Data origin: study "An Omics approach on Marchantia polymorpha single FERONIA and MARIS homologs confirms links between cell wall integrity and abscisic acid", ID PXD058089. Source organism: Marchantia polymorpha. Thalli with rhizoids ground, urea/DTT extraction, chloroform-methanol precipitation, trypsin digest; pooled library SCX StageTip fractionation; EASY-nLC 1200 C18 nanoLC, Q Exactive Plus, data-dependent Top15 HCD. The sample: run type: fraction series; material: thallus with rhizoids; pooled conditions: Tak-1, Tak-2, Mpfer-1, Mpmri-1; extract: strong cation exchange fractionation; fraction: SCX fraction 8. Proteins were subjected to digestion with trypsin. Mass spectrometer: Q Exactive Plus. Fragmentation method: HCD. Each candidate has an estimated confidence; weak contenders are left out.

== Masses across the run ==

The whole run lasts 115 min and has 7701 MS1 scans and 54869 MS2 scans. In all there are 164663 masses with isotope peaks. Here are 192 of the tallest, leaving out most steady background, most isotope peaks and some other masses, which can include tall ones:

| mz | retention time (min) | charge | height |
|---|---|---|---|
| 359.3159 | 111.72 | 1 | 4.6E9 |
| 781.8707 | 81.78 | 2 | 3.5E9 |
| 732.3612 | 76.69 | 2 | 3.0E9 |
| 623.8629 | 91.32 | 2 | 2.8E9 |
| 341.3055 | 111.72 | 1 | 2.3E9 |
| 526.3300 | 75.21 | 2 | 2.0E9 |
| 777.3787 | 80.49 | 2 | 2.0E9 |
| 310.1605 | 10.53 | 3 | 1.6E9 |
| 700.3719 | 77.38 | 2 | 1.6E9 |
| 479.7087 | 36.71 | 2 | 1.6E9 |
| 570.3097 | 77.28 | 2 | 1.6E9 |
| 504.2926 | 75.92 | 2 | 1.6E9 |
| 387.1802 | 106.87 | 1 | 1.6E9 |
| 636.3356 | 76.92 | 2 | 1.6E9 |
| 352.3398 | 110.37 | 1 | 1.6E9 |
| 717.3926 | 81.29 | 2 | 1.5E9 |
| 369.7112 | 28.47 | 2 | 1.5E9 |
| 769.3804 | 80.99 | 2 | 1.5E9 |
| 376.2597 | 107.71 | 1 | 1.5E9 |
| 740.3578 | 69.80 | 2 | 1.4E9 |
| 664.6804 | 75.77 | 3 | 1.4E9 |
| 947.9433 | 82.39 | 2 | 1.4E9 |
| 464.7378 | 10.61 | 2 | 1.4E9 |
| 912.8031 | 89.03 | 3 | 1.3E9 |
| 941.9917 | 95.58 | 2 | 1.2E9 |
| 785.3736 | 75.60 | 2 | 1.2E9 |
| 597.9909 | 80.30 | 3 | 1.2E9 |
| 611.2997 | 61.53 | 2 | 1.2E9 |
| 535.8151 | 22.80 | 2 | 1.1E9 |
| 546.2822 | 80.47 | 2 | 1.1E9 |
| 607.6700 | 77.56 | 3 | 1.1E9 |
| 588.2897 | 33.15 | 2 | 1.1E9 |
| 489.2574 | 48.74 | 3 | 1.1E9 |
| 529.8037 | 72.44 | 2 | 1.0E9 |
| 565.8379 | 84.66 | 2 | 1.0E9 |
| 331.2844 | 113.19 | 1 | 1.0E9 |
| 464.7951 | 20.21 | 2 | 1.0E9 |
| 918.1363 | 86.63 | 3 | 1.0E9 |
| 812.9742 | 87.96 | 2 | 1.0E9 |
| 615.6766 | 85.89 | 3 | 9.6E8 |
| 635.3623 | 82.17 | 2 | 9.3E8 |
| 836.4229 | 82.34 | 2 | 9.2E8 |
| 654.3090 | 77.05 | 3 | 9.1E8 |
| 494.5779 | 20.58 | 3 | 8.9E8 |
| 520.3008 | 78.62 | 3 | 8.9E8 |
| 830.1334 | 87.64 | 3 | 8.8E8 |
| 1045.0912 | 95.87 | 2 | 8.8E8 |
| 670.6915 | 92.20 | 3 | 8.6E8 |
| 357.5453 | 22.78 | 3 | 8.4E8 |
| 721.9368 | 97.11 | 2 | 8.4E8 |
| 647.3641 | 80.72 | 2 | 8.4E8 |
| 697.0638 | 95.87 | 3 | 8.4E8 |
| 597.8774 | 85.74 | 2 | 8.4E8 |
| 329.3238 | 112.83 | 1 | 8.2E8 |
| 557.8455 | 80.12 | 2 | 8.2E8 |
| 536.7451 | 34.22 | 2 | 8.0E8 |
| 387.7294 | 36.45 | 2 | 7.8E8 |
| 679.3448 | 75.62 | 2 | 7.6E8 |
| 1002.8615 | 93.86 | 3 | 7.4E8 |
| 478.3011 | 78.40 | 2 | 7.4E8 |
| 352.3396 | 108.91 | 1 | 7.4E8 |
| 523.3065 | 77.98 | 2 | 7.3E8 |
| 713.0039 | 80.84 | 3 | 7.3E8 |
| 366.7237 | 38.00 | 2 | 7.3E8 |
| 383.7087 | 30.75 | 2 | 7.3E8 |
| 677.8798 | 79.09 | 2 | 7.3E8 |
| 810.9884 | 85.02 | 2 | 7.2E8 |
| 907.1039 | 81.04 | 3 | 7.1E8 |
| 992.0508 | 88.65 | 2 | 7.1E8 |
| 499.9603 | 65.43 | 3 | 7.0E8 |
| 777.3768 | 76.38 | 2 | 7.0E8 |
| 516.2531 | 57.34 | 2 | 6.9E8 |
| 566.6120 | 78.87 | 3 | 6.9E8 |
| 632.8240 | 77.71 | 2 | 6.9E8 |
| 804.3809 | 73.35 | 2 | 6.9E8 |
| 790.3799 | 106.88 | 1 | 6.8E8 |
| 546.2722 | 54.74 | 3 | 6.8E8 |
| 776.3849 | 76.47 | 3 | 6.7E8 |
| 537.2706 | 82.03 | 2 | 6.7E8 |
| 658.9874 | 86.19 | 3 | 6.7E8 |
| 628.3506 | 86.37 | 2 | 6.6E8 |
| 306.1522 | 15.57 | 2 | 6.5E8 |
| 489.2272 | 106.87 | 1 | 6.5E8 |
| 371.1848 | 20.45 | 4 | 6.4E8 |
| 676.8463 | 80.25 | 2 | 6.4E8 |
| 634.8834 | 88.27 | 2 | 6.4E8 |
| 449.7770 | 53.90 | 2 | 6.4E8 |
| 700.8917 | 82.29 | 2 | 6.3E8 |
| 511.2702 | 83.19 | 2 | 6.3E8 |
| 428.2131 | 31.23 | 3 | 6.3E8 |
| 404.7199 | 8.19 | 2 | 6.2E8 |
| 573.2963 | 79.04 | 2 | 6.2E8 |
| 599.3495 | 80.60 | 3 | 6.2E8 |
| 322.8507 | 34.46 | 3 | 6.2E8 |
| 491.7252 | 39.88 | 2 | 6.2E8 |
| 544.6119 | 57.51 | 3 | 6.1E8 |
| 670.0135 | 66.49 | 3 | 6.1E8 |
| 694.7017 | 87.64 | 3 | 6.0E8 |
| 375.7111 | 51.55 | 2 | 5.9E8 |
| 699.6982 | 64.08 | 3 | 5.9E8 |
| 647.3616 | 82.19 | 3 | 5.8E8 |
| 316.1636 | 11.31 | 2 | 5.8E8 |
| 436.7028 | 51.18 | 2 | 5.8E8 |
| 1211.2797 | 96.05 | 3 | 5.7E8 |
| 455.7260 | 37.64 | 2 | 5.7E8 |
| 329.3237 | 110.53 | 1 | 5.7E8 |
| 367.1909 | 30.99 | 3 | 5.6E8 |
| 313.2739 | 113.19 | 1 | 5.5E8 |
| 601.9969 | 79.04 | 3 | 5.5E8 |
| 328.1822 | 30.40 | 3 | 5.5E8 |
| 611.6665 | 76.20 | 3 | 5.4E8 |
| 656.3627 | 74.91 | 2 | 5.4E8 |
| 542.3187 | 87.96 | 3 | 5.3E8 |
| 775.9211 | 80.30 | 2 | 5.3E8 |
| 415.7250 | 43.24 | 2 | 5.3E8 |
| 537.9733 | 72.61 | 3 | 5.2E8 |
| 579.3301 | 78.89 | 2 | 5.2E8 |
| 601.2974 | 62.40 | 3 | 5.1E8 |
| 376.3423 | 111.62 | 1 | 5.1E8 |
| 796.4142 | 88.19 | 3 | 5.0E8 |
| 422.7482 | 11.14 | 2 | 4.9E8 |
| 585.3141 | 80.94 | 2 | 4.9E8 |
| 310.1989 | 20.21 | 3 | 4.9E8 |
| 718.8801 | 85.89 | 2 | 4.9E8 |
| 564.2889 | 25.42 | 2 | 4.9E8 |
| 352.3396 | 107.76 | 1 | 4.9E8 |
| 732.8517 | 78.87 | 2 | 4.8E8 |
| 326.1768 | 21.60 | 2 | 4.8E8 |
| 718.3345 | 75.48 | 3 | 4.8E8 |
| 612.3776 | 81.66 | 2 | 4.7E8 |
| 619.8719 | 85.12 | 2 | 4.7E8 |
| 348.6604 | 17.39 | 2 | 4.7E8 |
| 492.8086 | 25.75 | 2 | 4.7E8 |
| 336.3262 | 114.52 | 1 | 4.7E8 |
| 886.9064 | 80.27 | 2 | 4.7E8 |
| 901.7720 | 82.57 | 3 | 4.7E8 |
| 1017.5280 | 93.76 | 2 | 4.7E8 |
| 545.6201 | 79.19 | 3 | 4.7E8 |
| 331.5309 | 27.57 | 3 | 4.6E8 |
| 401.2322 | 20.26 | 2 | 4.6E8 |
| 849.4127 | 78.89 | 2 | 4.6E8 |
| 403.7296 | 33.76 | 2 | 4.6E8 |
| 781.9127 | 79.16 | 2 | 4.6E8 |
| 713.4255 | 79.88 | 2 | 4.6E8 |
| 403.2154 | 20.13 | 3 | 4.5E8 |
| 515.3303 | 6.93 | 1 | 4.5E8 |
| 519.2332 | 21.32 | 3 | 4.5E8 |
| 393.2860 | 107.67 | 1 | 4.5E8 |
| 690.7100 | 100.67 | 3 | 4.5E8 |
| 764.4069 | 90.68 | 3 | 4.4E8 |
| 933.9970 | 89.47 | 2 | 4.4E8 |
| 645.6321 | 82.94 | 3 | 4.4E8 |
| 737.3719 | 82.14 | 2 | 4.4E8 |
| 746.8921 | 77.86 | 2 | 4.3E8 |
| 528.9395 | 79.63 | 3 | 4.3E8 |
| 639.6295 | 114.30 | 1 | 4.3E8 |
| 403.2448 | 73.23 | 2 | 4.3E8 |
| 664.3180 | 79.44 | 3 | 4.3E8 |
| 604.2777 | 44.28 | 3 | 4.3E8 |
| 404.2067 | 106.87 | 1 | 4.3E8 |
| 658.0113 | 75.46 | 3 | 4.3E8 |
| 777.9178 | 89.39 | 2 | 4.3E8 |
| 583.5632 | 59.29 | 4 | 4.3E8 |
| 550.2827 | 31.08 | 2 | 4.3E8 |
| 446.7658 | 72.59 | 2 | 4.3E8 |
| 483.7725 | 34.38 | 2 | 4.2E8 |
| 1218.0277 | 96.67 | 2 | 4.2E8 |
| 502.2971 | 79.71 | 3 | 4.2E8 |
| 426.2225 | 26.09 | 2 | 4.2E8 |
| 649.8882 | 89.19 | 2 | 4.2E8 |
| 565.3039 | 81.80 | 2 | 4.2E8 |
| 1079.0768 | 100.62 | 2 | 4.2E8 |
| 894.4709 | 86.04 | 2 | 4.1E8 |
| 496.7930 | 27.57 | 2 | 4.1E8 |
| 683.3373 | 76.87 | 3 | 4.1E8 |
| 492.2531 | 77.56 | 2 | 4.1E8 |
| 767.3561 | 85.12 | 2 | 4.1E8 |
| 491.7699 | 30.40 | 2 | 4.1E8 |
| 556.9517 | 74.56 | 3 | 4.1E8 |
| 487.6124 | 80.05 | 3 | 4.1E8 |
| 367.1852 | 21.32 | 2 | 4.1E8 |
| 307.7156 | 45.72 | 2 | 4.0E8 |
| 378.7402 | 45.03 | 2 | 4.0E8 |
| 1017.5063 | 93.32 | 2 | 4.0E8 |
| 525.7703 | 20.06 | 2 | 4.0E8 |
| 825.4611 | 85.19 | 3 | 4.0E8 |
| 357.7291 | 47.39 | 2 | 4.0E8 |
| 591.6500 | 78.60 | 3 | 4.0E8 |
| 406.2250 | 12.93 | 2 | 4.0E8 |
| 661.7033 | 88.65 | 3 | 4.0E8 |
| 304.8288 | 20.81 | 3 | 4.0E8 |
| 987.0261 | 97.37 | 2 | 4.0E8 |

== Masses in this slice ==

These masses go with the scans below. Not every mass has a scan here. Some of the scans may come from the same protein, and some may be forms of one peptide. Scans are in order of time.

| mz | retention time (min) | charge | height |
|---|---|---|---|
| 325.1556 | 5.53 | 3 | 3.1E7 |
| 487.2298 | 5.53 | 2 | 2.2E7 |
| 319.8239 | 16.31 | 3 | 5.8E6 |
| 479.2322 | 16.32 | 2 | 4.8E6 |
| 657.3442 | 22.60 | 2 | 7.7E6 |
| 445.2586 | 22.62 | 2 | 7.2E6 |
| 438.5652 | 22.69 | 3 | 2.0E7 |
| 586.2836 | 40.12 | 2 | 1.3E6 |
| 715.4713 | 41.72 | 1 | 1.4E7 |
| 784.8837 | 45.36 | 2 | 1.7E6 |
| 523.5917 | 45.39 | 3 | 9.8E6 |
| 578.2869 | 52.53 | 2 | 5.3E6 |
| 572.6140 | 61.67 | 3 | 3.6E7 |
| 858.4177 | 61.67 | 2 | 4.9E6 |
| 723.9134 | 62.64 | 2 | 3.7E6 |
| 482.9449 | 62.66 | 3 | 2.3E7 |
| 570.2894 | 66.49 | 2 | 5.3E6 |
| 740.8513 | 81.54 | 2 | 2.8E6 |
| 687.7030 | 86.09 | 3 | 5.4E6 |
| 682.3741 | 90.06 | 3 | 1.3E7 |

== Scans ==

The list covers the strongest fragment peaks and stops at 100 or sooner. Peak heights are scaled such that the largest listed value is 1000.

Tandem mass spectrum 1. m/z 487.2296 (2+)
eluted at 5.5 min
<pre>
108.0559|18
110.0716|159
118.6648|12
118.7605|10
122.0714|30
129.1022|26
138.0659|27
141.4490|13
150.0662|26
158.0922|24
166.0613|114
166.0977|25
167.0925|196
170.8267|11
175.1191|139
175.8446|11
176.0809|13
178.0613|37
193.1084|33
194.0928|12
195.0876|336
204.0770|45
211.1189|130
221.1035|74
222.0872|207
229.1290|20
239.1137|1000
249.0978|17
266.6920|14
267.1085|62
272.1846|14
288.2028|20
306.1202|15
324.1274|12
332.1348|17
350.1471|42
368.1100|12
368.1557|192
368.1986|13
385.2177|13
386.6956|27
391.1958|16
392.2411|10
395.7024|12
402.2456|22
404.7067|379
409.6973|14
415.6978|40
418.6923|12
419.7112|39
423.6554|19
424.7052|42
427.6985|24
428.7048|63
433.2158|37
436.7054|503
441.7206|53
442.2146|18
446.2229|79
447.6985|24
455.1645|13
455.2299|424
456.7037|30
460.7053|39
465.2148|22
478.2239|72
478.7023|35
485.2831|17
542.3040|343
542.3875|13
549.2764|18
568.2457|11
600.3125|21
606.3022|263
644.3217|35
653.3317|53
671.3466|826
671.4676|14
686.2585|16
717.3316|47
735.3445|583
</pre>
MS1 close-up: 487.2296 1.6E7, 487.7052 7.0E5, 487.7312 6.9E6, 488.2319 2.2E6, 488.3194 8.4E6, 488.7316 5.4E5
Putative peptide: THEGM[+15.9949]NLR
ID confidence: 99%
Peak labels:
- b2, 239.1137
- y6-CH4SO, 671.3466
- y6, 735.3445
- y7²⁺, 436.7054
- parent-CH4SO²⁺, 455.2299
- y7-CH4SO²⁺, 404.7067
- y5-CH4SO, 542.3040
- y5, 606.3022
- b3, 368.1557
- immonium H, 110.0716
- y1, 175.1191
- a2, 211.1189
- b2-H2O, 221.1035
- parent-H2O²⁺, 478.2239
- internal HE, 267.1085
- y6-H2O, 717.3316
- b3-H2O, 350.1471
- y7-H2O²⁺, 427.6985
- y1-NH3, 158.0922
- y3, 402.2456
- y2, 288.2028
- y4, 549.2764
- internal HE-H2O, 249.0978
- y4-CH4SO, 485.2831
- b6, 686.2585
- internal HEG-H2O, 306.1202
- y3-NH3, 385.2177
- internal HEG, 324.1274

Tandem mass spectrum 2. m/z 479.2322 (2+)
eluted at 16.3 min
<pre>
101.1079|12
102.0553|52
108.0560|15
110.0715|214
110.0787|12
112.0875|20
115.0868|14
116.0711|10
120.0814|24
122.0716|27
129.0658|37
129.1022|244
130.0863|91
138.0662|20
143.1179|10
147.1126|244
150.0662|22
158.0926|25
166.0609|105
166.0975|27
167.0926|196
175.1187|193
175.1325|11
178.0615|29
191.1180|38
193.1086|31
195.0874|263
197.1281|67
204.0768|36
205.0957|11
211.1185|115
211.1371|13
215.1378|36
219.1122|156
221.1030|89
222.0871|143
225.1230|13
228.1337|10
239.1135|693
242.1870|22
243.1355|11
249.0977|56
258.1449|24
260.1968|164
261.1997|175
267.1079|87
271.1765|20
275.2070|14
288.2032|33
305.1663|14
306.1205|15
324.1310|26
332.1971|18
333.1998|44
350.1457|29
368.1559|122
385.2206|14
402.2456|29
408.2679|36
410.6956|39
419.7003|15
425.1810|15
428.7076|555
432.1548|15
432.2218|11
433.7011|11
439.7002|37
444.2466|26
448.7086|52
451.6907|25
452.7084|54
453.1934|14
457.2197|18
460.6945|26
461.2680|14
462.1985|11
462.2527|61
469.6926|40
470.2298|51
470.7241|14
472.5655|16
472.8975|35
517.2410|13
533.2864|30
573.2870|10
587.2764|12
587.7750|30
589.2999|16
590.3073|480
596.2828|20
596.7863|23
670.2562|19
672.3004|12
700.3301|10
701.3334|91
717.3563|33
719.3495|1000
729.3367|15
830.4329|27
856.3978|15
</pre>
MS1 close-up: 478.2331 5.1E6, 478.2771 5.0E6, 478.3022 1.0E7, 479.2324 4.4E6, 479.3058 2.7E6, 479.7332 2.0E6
Against scan 1, the neutral mass is about 15.99 Da lighter. Shared peaks include that scan's b2, b3, y1, y2 and y3. Shifted by that mass, divided by the ion's charge: scan 1's b6 to 670.2562, y4 to 533.2864, y5 to 590.3073, y6 to 719.3495, y7²⁺ to 428.7076.
Putative peptide: THEGMNLR
ID confidence: 99%
Peak labels:
- y6, 719.3495
- b2, 239.1135
- y7²⁺, 428.7076
- y5, 590.3073
- immonium H, 110.0715
- y1, 175.1187
- b3, 368.1559
- a2, 211.1185
- y6-H2O, 701.3334
- b2-H2O, 221.1030
- internal HE, 267.1079
- internal HE-H2O, 249.0977
- immonium E, 102.0553
- parent-H2O²⁺, 470.2298
- y2, 288.2032
- y4, 533.2864
- y3, 402.2456
- b3-H2O, 350.1457
- internal HEG, 324.1310
- y1-NH3, 158.0926
- immonium R-NH3, 112.0875
- y2-NH3, 271.1765
- b6, 670.2562
- internal EGMN, 432.1548
- y7-H2O²⁺, 419.7003
- internal HEG-H2O, 306.1205
- b4, 425.1810
- y3-NH3, 385.2206
- internal NL, 228.1337

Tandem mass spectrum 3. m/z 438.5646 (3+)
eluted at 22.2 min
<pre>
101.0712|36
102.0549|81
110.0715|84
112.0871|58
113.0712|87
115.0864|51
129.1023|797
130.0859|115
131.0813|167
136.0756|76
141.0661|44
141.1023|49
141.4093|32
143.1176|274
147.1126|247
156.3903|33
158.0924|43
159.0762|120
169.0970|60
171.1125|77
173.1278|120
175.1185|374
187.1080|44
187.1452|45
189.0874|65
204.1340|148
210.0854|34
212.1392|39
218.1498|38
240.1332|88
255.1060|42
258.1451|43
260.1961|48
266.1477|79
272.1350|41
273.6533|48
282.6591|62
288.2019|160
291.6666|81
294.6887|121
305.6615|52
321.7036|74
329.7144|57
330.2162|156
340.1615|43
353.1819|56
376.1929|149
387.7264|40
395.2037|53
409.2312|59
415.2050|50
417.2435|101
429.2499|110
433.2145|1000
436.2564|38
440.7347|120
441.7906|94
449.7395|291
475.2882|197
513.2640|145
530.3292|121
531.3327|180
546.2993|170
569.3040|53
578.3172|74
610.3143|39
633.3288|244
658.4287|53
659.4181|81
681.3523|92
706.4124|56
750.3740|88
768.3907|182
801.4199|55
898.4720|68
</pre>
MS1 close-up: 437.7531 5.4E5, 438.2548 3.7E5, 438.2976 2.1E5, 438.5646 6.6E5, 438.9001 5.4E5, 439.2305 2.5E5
Putative peptide: GTEKPPASLGSNR
ID confidence: 99%
Peak labels:
- y4, 433.2145
- y1, 175.1185
- y9²⁺, 449.7395
- internal LG-CO, 143.1176
- y6, 633.3288
- b8, 768.3907
- y5, 546.2993
- a2, 131.0813
- y3, 376.1929
- b5, 513.2640
- b2, 159.0762
- y9-H2O²⁺, 440.7347
- b7, 681.3523
- internal EK-H2O, 240.1332
- b8-H2O, 750.3740
- immonium E, 102.0549
- internal PPA, 266.1477
- internal LG, 171.1125
- y9, 898.4720
- internal PA, 169.0970
- immonium R-NH3, 112.0871
- internal PPAS, 353.1819
- y8, 801.4199
- y11-H2O²⁺, 569.3040
- b6²⁺, 305.6615
- y4-H2O, 415.2050
- internal PA-CO, 141.1023
- y5²⁺, 273.6533
- b2-H2O, 141.0661
- internal EK, 258.1451
- y1-NH3, 158.0924
- y2-NH3, 272.1350
- b6, 610.3143

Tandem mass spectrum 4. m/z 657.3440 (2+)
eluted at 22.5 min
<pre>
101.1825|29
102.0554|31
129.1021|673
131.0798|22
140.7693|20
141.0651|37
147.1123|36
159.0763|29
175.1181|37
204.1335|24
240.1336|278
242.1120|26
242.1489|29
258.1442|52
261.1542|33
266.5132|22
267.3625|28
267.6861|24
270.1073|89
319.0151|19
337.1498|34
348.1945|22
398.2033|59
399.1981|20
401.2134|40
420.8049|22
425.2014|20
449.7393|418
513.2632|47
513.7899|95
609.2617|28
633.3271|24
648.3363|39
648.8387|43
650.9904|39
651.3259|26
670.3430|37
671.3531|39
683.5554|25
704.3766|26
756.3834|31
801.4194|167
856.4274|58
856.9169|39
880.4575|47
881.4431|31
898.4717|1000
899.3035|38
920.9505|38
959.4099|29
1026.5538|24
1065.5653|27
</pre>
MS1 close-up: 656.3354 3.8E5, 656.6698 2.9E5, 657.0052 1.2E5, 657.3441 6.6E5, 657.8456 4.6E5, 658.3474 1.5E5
The same neutral mass as scan 3, at another charge and at about the same time. Recurring here: that scan's b2, b5, y1, y6, y8, y9 and y9²⁺.
Putative peptide: GTEKPPASLGSNR
ID confidence: 99%
Peak labels:
- y9, 898.4717
- y9²⁺, 449.7393
- internal EK-H2O, 240.1336
- y8, 801.4194
- y10²⁺, 513.7899
- b3-H2O, 270.1073
- b4-H2O, 398.2033
- internal EK, 258.1442
- y9-H2O, 880.4575
- b5, 513.2632
- parent-NH3²⁺, 648.8387
- y8²⁺, 401.2134
- parent-H2O²⁺, 648.3363
- y1, 175.1181
- b2-H2O, 141.0651
- immonium E, 102.0554
- y9-NH3, 881.4431
- b2, 159.0763
- y7, 704.3766
- y10, 1026.5538
- y6, 633.3271
- a2, 131.0798

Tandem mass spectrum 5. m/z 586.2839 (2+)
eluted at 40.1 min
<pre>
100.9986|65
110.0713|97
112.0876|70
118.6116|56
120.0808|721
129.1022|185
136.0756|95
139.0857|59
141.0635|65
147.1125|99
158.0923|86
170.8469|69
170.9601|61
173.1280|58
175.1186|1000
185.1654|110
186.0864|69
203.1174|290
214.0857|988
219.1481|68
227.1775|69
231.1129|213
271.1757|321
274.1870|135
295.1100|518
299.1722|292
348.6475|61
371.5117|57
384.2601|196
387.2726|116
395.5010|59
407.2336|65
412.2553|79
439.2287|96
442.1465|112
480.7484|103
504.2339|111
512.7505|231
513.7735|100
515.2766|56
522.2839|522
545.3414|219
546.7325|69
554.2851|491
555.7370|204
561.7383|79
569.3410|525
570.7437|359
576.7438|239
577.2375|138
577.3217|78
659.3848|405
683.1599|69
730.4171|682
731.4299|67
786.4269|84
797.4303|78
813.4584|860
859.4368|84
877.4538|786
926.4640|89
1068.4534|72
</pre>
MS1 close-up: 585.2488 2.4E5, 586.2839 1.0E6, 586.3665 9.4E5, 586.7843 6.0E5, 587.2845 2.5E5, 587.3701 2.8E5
Putative peptide: FM[+15.9949]M[+15.9949]ANGTLVR
ID confidence: 99%
Peak labels:
- y1, 175.1186
- y8-CH4SO, 813.4584
- y8, 877.4538
- immonium F, 120.0808
- y7, 730.4171
- b2, 295.1100
- parent-CH4SO²⁺, 554.2851
- y6, 659.3848
- y9²⁺, 512.7505
- y5, 545.3414
- b2-CH4SO, 231.1129
- y2, 274.1870
- y3, 387.2726
- b3, 442.1465
- y9-NH3²⁺, 504.2339
- y9-CH4SO²⁺, 480.7484
- y8²⁺, 439.2287
- y1-NH3, 158.0923
- y8-H2O, 859.4368
- immonium R-NH3, 112.0876
- y8-CH4SO²⁺, 407.2336

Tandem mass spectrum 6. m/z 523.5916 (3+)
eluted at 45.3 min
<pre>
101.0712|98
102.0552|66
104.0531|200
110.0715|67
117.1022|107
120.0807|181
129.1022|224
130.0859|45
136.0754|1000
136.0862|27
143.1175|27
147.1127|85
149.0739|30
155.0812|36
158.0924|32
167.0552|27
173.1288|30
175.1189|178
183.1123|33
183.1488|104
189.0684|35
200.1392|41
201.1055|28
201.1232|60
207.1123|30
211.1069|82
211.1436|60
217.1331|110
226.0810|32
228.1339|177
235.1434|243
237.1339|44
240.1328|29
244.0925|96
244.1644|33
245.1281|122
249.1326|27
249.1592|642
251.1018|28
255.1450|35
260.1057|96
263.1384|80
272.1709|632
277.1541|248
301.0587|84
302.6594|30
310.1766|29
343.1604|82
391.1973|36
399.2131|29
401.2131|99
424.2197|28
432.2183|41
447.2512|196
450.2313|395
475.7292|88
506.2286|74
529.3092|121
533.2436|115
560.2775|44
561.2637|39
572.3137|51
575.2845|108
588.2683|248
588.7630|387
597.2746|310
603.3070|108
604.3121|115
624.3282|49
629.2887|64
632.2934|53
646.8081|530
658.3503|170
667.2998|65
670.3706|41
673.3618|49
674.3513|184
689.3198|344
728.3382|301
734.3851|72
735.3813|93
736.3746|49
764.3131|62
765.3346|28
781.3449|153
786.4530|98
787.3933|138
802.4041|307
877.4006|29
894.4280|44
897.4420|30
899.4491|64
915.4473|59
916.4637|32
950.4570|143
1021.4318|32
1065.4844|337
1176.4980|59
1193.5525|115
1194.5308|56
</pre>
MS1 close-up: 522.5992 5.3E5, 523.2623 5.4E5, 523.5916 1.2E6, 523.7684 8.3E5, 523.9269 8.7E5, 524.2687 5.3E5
Putative peptide: IYVQDYEEKEPR
ID confidence: 99%
Peak labels:
- immonium Y, 136.0754
- a2, 249.1592
- y2, 272.1709
- y10²⁺, 646.8081
- y9-NH3²⁺, 588.7630
- y8, 1065.4844
- y9²⁺, 597.2746
- y11²⁺, 728.3382
- y9-H2O²⁺, 588.2683
- b2, 277.1541
- internal YV-CO, 235.1434
- y1, 175.1189
- internal VQ, 228.1339
- y5, 658.3503
- y7, 950.4570
- y6, 787.3933
- y4, 529.3092
- y8²⁺, 533.2436
- y3, 401.2131
- immonium Q, 101.0712
- internal QD, 244.0925
- y7²⁺, 475.7292
- internal VQD, 343.1604
- internal YV, 263.1384
- immonium E, 102.0552
- internal VQ-CO, 200.1392
- internal YVQ, 391.1973
- y2-NH3, 255.1450
- y1-NH3, 158.0924

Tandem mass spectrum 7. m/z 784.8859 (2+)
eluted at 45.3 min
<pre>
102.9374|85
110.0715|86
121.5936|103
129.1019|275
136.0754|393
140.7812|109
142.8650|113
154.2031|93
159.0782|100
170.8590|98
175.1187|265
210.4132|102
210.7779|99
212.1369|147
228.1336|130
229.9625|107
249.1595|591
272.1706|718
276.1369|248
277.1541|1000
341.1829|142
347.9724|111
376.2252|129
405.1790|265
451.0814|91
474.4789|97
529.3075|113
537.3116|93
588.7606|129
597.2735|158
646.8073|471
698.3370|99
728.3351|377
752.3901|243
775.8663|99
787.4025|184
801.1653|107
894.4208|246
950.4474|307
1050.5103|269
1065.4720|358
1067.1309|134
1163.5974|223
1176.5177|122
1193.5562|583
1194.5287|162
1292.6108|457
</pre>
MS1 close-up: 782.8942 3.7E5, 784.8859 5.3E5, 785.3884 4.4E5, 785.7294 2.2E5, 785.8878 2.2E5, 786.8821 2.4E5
Same neutral mass as scan 6, at another charge and at about the same time. Recurring here: that scan's y2, y4, y6, y7, y8, y9²⁺, y10²⁺ and y11²⁺.
Putative peptide: IYVQDYEEKEPR
ID confidence: 99%
Peak labels:
- b2, 277.1541
- y2, 272.1706
- a2, 249.1595
- y9, 1193.5562
- y10²⁺, 646.8073
- y10, 1292.6108
- immonium Y, 136.0754
- y11²⁺, 728.3351
- y8, 1065.4720
- y7, 950.4474
- y1, 175.1187
- y6, 787.4025
- y9²⁺, 597.2735
- internal VQ, 228.1336
- b3, 376.2252
- y9-NH3²⁺, 588.7606
- y9-NH3, 1176.5177
- y4, 529.3075
- parent-H2O²⁺, 775.8663

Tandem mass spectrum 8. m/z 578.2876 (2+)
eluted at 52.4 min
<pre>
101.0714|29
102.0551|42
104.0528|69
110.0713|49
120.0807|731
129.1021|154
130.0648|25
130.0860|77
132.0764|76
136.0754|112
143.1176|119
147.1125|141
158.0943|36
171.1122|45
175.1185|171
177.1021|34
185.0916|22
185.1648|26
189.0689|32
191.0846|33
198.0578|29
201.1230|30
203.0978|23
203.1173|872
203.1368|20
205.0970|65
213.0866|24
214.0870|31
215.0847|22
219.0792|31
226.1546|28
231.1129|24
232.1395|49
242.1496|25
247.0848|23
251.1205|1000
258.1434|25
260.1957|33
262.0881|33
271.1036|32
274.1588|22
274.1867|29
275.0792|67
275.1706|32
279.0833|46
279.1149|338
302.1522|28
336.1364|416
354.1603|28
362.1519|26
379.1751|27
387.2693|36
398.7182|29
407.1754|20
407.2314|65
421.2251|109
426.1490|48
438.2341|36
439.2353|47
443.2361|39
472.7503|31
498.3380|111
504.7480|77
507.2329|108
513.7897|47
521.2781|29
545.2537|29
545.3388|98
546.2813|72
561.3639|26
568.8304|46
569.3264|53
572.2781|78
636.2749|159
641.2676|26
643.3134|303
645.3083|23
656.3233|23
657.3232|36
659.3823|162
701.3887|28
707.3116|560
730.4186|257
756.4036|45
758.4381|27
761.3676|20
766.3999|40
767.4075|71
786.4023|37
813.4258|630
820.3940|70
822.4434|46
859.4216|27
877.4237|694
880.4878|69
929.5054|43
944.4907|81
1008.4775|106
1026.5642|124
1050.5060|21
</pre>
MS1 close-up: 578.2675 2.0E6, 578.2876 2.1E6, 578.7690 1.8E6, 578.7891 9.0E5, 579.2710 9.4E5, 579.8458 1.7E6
Against scan 5, the neutral mass is about 15.99 Da lighter. Shared peaks include that scan's y1, y2, y3, y5, y6, y7 and y8²⁺. Shifted by that mass, divided by the ion's charge: scan 5's b2 to 279.1149, b3 to 426.1490, y9²⁺ to 504.7480.
Putative peptide: FMM[+15.9949]ANGTLVR
ID confidence: 99%
Peak labels:
- a2, 251.1205
- immonium F, 120.0807
- b2, 279.1149
- y7, 730.4186
- y1, 175.1185
- y6, 659.3823
- y5, 545.3388
- y9-CH4SO, 944.4907
- y9²⁺, 504.7480
- parent-CH4SO²⁺, 546.2813
- immonium M, 104.0528
- y8-CH4SO²⁺, 407.2314
- b3, 426.1490
- y8²⁺, 439.2353
- y1-NH3, 158.0943
- y3, 387.2693
- y9-CH4SO²⁺, 472.7503
- y2, 274.1867
- b3-CH4SO, 362.1519

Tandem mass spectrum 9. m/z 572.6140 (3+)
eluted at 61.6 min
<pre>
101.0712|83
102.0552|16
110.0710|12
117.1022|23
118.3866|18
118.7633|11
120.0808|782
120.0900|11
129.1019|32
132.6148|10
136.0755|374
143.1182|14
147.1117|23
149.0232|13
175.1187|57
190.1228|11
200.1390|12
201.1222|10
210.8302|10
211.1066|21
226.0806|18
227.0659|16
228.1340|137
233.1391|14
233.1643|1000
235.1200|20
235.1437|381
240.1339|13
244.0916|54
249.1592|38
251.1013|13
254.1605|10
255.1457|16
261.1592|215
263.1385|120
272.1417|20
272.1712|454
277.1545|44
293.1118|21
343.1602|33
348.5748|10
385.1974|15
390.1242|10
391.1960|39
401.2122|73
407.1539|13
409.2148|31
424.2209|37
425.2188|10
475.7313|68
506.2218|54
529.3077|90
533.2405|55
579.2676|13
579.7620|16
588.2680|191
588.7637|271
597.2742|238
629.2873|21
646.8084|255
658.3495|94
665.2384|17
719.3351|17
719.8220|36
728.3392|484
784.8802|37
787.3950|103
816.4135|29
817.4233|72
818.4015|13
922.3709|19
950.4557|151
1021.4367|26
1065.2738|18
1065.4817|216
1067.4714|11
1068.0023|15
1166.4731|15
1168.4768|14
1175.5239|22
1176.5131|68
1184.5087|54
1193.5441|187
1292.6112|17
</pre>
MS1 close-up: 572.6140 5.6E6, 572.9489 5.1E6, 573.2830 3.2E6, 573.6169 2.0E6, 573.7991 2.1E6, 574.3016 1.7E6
Against scan 7, this peptide measures about 147.06 Da heavier. The peaks in common include scan 7's y6, y7, y8, y9, y9²⁺, y10, y10²⁺ and y11²⁺. Shifted by that mass: scan 7's b2 to 424.2209 (b3 here).
Putative peptide: FIYVQDYEEKEPR
ID confidence: 99%
Peak labels:
- a2, 233.1643
- immonium F, 120.0808
- y11²⁺, 728.3392
- y2, 272.1712
- internal YV-CO, 235.1437
- immonium Y, 136.0755
- y9-NH3²⁺, 588.7637
- y10²⁺, 646.8084
- y9²⁺, 597.2742
- y8, 1065.4817
- b2, 261.1592
- y9-H2O²⁺, 588.2680
- y9, 1193.5441
- y7, 950.4557
- internal VQ, 228.1340
- internal YV, 263.1385
- y6, 787.3950
- y5, 658.3495
- y4, 529.3077
- immonium Q, 101.0712
- y3, 401.2122
- y9-NH3, 1176.5131
- y7²⁺, 475.7313
- y1, 175.1187
- y8²⁺, 533.2405
- internal YVQD, 506.2218
- internal QD, 244.0916
- internal IY, 277.1545
- internal YVQ, 391.1960
- internal IY-CO, 249.1592
- y12²⁺, 784.8802
- b3, 424.2209
- y11-NH3²⁺, 719.8220
- internal VQD, 343.1602
- y9-H2O, 1175.5239
- internal YE, 293.1118
- y10, 1292.6112
- y11-H2O²⁺, 719.3351
- immonium E, 102.0552
- y2-NH3, 255.1457
- y6-H2O²⁺, 385.1974
- internal QDY, 407.1539
- internal VQ-CO, 200.1390
- y2-H2O, 254.1605

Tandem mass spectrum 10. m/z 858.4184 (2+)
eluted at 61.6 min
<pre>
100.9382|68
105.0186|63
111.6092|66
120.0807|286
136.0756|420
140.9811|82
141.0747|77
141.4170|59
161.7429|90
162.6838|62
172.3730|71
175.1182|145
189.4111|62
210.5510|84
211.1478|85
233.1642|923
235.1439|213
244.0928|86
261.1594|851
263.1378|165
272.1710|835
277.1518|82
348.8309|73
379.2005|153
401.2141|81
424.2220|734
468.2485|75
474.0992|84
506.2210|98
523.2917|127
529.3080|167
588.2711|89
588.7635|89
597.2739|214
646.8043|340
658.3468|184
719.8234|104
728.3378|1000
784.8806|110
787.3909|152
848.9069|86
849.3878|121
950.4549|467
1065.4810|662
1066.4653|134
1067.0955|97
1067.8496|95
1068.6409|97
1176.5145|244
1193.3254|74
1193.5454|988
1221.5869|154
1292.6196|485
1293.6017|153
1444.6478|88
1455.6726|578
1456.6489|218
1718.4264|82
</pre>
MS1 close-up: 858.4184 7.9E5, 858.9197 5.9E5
Same neutral mass as scan 9, in a different charge state and at about the same time. Recurring here: that scan's y7, y8, y9, y9²⁺, y10, y10²⁺, y11²⁺ and y12²⁺.
Putative peptide: FIYVQDYEEKEPR
ID confidence: 99%
Peak labels:
- y11²⁺, 728.3378
- y9, 1193.5454
- a2, 233.1642
- b2, 261.1594
- y2, 272.1710
- b3, 424.2220
- y8, 1065.4810
- y11, 1455.6726
- y10, 1292.6196
- y7, 950.4549
- immonium Y, 136.0756
- y10²⁺, 646.8043
- immonium F, 120.0807
- y9-NH3, 1176.5145
- y9²⁺, 597.2739
- internal YV-CO, 235.1439
- y5, 658.3468
- y4, 529.3080
- internal YV, 263.1378
- y6, 787.3909
- y1, 175.1182
- b4, 523.2917
- y12²⁺, 784.8806
- y11-NH3²⁺, 719.8234
- internal YVQD, 506.2210
- y9-H2O²⁺, 588.2711
- y9-NH3²⁺, 588.7635
- b11, 1444.6478
- internal QD, 244.0928
- internal IY, 277.1518
- y3, 401.2141

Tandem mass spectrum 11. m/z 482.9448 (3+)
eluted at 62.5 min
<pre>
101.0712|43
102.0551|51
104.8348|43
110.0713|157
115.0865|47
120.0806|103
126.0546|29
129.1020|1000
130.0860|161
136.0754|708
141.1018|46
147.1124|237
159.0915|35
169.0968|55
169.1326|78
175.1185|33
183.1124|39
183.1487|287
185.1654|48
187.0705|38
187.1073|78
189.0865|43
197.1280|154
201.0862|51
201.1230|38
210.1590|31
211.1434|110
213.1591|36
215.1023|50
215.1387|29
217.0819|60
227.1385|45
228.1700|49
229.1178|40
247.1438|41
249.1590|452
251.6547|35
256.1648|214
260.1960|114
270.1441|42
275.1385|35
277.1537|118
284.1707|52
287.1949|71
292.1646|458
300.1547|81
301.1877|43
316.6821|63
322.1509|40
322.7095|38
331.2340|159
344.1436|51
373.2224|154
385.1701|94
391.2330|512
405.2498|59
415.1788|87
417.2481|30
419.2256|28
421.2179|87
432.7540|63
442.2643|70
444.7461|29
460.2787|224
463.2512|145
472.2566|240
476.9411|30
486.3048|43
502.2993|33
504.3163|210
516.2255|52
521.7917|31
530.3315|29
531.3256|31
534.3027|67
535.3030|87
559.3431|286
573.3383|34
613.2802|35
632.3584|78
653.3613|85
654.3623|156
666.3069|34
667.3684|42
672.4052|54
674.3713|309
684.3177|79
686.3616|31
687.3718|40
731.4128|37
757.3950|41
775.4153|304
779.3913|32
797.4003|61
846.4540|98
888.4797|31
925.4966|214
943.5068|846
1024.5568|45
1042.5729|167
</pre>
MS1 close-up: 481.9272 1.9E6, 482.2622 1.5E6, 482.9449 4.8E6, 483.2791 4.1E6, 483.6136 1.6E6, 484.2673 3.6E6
Putative peptide: IYKVPATDVEALK
ID confidence: 99%
Peak labels:
- y1-H2O, 129.1020
- y9, 943.5068
- immonium Y, 136.0754
- internal YKV, 391.2330
- internal YK, 292.1646
- a2, 249.1590
- y6, 674.3713
- y7, 775.4153
- y5, 559.3431
- y9²⁺, 472.2566
- y1, 147.1124
- y4, 460.2787
- y9-H2O, 925.4966
- b4, 504.3163
- y10, 1042.5729
- y1-NH3, 130.0860
- y3, 331.2340
- internal VP, 197.1280
- y9-H2O²⁺, 463.2512
- b2, 277.1537
- y2, 260.1960
- y8, 846.4540
- internal PATD, 385.1701
- internal DVEA, 415.1788
- internal VEA, 300.1547
- internal VP-CO, 169.1326
- internal DV-CO, 187.1073
- y4-H2O, 442.2643
- internal TD, 217.0819
- b3, 405.2498
- internal PA, 169.0968
- b6, 672.4052
- internal DVE, 344.1436
- internal EA, 201.0862
- immonium E, 102.0551
- internal DV, 215.1023
- internal KV, 228.1700
- internal PA-CO, 141.1018
- y10-H2O, 1024.5568
- b4-H2O, 486.3048
- internal TD-CO, 189.0865
- b5²⁺, 301.1877
- y12²⁺, 667.3684
- internal PAT, 270.1441
- internal VE, 229.1178
- internal VE-CO, 201.1230
- internal PATDVE, 613.2802
- y10²⁺, 521.7917
- b8, 888.4797
- parent-H2O³⁺, 476.9411
- b8²⁺, 444.7461

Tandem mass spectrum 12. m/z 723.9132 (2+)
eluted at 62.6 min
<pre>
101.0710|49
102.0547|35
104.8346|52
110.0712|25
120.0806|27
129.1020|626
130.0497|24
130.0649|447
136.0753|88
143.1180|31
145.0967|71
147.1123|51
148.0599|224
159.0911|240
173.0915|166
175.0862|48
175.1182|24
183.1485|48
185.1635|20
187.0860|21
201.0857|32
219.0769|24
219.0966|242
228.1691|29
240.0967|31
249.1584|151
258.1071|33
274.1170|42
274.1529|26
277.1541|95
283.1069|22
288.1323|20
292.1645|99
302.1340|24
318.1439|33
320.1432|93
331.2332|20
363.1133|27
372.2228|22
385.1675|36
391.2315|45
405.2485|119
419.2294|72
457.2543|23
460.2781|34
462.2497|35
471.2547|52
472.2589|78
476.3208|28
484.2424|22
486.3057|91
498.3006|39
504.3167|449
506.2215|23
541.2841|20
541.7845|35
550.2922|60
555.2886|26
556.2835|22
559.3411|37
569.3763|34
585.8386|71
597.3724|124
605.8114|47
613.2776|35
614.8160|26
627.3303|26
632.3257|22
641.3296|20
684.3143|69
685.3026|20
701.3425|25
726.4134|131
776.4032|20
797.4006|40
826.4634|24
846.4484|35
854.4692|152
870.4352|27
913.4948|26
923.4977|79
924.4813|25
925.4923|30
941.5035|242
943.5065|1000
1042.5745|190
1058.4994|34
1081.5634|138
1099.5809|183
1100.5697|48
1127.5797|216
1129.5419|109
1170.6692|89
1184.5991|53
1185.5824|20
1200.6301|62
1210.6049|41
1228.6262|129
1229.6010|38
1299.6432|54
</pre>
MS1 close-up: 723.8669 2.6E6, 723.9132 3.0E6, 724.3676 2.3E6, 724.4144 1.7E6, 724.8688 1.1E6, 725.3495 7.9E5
Same neutral mass as scan 11, at another charge and at about the same time. Recurring here: that scan's y1, y3, y4, y5, y8, y9, y9²⁺ and y10.
Putative peptide: IYKVPATDVEALK
ID confidence: 99%
Peak labels:
- y9, 943.5065
- y1-H2O, 129.1020
- b4, 504.3167
- y10, 1042.5745
- a2, 249.1584
- b3, 405.2485
- b2, 277.1541
- b4-H2O, 486.3057
- y11, 1170.6692
- immonium Y, 136.0753
- y9²⁺, 472.2589
- y11²⁺, 585.8386
- y1, 147.1123
- internal YKV, 391.2315
- y5, 559.3411
- internal PATD, 385.1675
- immonium E, 102.0547
- internal PATDVE, 613.2776
- y8, 846.4484
- y4, 460.2781
- y9-H2O, 925.4923
- a4, 476.3208
- internal PATDV, 484.2424
- y3, 331.2332
Probably co-isolated: VREIVEQSWTAE (2+), giving y1 148.0599, y2 219.0966, y3 320.1432, b4 498.3006, y4 506.2215, b5 597.3724, b6 726.4134, b7 854.4692, b8 941.5035, b9 1127.5797, b10 1228.6262

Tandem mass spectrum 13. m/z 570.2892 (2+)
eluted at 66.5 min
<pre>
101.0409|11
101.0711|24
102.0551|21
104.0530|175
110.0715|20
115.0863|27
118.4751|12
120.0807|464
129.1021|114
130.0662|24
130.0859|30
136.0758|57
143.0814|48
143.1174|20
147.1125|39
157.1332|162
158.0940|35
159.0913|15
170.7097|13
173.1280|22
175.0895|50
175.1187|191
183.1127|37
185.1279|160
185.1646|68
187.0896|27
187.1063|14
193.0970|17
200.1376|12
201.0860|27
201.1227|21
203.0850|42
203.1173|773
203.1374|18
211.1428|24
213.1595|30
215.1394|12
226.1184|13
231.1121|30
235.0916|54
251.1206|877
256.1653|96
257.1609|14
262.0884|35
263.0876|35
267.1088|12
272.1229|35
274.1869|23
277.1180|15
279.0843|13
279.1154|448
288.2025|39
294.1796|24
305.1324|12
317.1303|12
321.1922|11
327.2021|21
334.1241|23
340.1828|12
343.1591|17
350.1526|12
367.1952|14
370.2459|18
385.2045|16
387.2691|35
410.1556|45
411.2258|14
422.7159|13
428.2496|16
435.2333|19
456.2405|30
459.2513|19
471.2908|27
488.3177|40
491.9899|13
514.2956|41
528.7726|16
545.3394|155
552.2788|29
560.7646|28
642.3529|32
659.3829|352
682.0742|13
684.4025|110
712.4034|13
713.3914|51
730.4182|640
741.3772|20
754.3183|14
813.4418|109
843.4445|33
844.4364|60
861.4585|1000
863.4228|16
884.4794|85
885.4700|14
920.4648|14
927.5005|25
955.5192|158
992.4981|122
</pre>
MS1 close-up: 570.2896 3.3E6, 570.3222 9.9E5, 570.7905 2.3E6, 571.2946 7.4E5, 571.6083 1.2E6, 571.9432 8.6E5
Compared with scan 8, the neutral mass is about 16.00 Da lighter. Shared peaks include scan 8's b2, y1, y2, y3, y5, y6 and y7. Moved by the same mass: scan 8's b3 to 410.1556.
Putative peptide: FMMANGTLVR
ID confidence: 99%
Peak labels:
- y8, 861.4585
- a2, 251.1206
- y7, 730.4182
- immonium F, 120.0807
- b2, 279.1154
- y6, 659.3829
- y1, 175.1187
- immonium M, 104.0530
- y5, 545.3394
- y9, 992.4981
- internal LV-CO, 185.1646
- y8-NH3, 844.4364
- internal MM-CO, 235.0916
- y7-NH3, 713.3914
- internal MA-CO, 175.0895
- b3, 410.1556
- internal MA, 203.0850
- y4, 488.3177
- internal MM, 263.0876
- y1-NH3, 158.0940
- y3, 387.2691
- y8-H2O, 843.4445
- y6-NH3, 642.3529
- internal LV, 213.1595
- y4-NH3, 471.2908
- y2, 274.1869
- internal MMA, 334.1241
- y3-NH3, 370.2459
- y2-NH3, 257.1609
- y8-NH3²⁺, 422.7159
- y7-H2O, 712.4034
- internal TL, 215.1394
- y6-H2O²⁺, 321.1922

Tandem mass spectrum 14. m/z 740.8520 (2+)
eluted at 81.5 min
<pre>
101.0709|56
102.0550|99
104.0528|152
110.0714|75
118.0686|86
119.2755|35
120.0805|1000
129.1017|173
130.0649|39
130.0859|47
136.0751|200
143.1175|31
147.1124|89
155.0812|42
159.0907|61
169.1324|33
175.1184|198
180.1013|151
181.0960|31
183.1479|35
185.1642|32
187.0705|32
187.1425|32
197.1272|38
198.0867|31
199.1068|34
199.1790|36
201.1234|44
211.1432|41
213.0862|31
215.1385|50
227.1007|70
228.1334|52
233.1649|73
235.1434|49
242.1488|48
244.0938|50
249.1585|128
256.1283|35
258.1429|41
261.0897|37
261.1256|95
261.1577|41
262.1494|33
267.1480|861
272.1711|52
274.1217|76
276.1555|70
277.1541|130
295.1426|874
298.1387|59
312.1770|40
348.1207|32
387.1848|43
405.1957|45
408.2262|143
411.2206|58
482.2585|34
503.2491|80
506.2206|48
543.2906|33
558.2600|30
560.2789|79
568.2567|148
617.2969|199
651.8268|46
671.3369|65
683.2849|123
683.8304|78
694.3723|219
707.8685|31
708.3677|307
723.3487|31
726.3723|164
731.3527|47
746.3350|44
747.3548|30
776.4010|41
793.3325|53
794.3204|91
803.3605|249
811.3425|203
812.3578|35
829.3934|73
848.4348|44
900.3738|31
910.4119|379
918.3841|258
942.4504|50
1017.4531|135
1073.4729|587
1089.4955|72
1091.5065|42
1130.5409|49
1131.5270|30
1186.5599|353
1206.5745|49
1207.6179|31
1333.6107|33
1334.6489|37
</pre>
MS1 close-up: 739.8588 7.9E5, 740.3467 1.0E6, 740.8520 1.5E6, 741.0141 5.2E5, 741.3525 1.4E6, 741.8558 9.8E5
Putative peptide: FFIYVQDYEEK
ID confidence: 99%
Peak labels:
- immonium F, 120.0805
- b2, 295.1426
- a2, 267.1480
- y8, 1073.4729
- y7, 910.4119
- y9, 1186.5599
- y6, 811.3425
- immonium Y, 136.0751
- y1-H2O, 129.1017
- y4, 568.2567
- b3, 408.2262
- internal IY, 277.1541
- internal IY-CO, 249.1585
- y5, 683.2849
- immonium E, 102.0550
- y6-NH3, 794.3204
- y1, 147.1124
- internal FI-CO, 233.1649
- y2, 276.1555
- immonium Q, 101.0709
- y6-H2O, 793.3325
- internal VQ, 228.1334
- internal QD, 244.0938
- internal YVQD, 506.2206
- y1-NH3, 130.0859
- y3, 405.1957
- y3-H2O, 387.1848
- internal FI, 261.1577
- y2-H2O, 258.1429

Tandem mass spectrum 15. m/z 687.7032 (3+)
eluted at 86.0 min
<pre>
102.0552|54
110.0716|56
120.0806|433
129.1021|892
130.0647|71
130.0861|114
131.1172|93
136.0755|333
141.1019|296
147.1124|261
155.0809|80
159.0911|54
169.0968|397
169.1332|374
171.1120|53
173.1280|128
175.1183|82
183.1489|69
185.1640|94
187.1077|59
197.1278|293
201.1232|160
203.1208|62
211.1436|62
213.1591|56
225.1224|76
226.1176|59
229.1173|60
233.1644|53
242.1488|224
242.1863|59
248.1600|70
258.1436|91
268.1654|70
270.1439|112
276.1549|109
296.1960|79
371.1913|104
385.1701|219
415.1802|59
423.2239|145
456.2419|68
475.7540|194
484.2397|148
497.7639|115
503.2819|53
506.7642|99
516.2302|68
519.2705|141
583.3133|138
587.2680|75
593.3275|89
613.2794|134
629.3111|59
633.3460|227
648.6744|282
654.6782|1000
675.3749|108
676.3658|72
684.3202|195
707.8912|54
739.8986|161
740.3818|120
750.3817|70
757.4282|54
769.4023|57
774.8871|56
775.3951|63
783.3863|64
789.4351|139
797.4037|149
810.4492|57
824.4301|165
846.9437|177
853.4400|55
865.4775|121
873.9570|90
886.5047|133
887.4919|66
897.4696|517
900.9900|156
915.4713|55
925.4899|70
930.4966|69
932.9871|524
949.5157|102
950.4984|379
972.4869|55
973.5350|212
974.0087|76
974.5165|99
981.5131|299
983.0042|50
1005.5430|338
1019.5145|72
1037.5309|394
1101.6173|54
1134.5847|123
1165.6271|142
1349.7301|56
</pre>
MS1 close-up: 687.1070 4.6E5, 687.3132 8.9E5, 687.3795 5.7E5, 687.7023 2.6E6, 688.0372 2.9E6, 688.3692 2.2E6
Putative peptide: VPATDVEALKSPLM[+15.9949]GLFEK
ID confidence: 99%
Peak labels:
- y18³⁺, 654.6782
- y1-H2O, 129.1021
- y17²⁺, 932.9871
- y16²⁺, 897.4696
- immonium F, 120.0806
- y9, 1037.5309
- y8, 950.4984
- a2, 169.1332
- y18²⁺, 981.5131
- b2, 197.1278
- y1, 147.1124
- internal PATD, 385.1701
- y9-CH4SO, 973.5350
- y8²⁺, 475.7540
- y15²⁺, 846.9437
- y13²⁺, 739.8986
- y17-CH4SO²⁺, 900.9900
- b5, 484.2397
- y3, 423.2239
- y10, 1165.6271
- y9²⁺, 519.2705
- y14²⁺, 789.4351
- internal PATDVE, 613.2794
- y8-CH4SO, 886.5047
- y1-NH3, 130.0861
- internal PAT, 270.1439
- y2, 276.1549
- y12²⁺, 675.3749
- y18-CH4SO²⁺, 949.5157
- y2-H2O, 258.1436
- y5, 593.3275
- y6-CH4SO, 676.3658
- y9-H2O, 1019.5145
- b3, 268.1654
- a5, 456.2419
- b8, 783.3863
- internal DVEA, 415.1802
- y7, 853.4400
- immonium E, 102.0552
- y14-CH4SO²⁺, 757.4282

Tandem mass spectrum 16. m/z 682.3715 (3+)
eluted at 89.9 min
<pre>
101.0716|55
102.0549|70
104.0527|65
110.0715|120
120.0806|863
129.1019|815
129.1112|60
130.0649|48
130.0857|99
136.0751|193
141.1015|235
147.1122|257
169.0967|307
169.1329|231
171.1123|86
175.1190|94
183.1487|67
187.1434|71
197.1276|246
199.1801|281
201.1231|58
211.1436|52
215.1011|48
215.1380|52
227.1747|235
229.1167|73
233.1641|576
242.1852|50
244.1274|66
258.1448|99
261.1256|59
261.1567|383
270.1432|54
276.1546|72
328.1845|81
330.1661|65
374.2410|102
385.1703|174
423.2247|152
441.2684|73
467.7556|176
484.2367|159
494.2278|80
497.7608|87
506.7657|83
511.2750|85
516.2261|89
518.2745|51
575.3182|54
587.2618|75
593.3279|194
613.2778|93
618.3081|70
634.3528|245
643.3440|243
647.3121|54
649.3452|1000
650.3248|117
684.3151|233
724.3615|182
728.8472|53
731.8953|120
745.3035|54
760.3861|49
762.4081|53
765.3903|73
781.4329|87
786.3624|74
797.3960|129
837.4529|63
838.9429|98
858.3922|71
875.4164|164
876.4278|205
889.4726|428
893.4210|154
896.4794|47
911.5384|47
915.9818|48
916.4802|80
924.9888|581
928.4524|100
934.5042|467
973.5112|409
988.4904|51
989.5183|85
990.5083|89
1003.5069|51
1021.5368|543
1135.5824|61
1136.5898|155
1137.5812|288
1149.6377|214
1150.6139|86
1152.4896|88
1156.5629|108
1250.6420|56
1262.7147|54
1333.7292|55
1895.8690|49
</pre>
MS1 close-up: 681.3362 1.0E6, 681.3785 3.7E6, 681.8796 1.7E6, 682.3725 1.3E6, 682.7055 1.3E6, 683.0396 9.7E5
Relative to scan 15, this peptide measures about 16.00 Da lighter. Recurring here: scan 15's b2, b5, y1, y2, y3 and y5. Moved by the same mass, divided by the ion's charge: scan 15's y7 to 837.4529, y8 to 934.5042, y8²⁺ to 467.7556, y9 to 1021.5368, y9²⁺ to 511.2750.
Putative peptide: VPATDVEALKSPLMGLFEK
ID confidence: 99%
Peak labels:
- y18³⁺, 649.3452
- immonium F, 120.0806
- y1-H2O, 129.1019
- y17²⁺, 924.9888
- y9, 1021.5368
- y8, 934.5042
- y16²⁺, 889.4726
- y18²⁺, 973.5112
- y1, 147.1122
- b2, 197.1276
- a2, 169.1329
- y10, 1149.6377
- y5, 593.3279
- y6, 724.3615
- y8²⁺, 467.7556
- internal PATD, 385.1703
- b5, 484.2367
- y3, 423.2247
- y13²⁺, 731.8953
- y1-NH3, 130.0857
- y2-H2O, 258.1448
- y15²⁺, 838.9429
- internal PATDVE, 613.2778
- y14²⁺, 781.4329
- y9²⁺, 511.2750
- y17-H2O²⁺+i, 916.4802
- y2, 276.1546
- immonium E, 102.0549
- immonium M, 104.0527
- y7, 837.4529
- y10²⁺, 575.3182
- internal PAT, 270.1432
- y11, 1262.7147
- y17-H2O²⁺, 915.9818
- b9, 896.4794

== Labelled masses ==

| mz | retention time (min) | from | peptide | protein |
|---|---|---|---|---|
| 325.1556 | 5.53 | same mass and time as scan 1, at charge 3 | THEGM[+15.9949]NLR | Guanosine nucleotide diphosphate dissociation inhibitor (A0A176VYM0) |
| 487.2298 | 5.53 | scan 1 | THEGM[+15.9949]NLR | Guanosine nucleotide diphosphate dissociation inhibitor (A0A176VYM0) |
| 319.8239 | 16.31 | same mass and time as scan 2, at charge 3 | THEGMNLR | Guanosine nucleotide diphosphate dissociation inhibitor (A0A176VYM0) |
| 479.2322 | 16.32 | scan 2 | THEGMNLR | Guanosine nucleotide diphosphate dissociation inhibitor (A0A176VYM0) |
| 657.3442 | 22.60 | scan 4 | GTEKPPASLGSNR | Guanosine nucleotide diphosphate dissociation inhibitor (A0A176VYM0) |
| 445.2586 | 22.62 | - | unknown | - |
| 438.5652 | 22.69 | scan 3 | GTEKPPASLGSNR | Guanosine nucleotide diphosphate dissociation inhibitor (A0A176VYM0) |
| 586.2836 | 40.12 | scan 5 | FM[+15.9949]M[+15.9949]ANGTLVR | Guanosine nucleotide diphosphate dissociation inhibitor (A0A176VYM0) |
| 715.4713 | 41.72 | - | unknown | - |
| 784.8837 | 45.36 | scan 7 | IYVQDYEEKEPR | Guanosine nucleotide diphosphate dissociation inhibitor (A0A176VYM0) |
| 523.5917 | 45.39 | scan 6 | IYVQDYEEKEPR | Guanosine nucleotide diphosphate dissociation inhibitor (A0A176VYM0) |
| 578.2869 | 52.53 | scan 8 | FMM[+15.9949]ANGTLVR | Guanosine nucleotide diphosphate dissociation inhibitor (A0A176VYM0) |
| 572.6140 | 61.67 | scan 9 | FIYVQDYEEKEPR | Guanosine nucleotide diphosphate dissociation inhibitor (A0A176VYM0) |
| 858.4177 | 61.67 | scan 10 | FIYVQDYEEKEPR | Guanosine nucleotide diphosphate dissociation inhibitor (A0A176VYM0) |
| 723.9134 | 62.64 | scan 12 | IYKVPATDVEALK | Guanosine nucleotide diphosphate dissociation inhibitor (A0A176VYM0) |
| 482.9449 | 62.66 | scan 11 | IYKVPATDVEALK | Guanosine nucleotide diphosphate dissociation inhibitor (A0A176VYM0) |
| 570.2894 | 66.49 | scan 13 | FMMANGTLVR | Guanosine nucleotide diphosphate dissociation inhibitor (A0A176VYM0) |
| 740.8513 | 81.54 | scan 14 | FFIYVQDYEEK | Guanosine nucleotide diphosphate dissociation inhibitor (A0A176VYM0) |
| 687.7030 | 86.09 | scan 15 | VPATDVEALKSPLM[+15.9949]GLFEK | Guanosine nucleotide diphosphate dissociation inhibitor (A0A176VYM0) |
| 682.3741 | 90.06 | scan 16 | VPATDVEALKSPLMGLFEK | Guanosine nucleotide diphosphate dissociation inhibitor (A0A176VYM0) |

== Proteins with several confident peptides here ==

- Scans 1, 2, 3, 4, 5, 6, 7, 8, 9, 10, 11, 12, 13, 14, 15 and 16: 8 peptides of Guanosine nucleotide diphosphate dissociation inhibitor (AXG93_4620s1770, A0A176VYM0). These scans cover residues 57-69, 79-88, 115-136 and 142-163 of its 444 residues.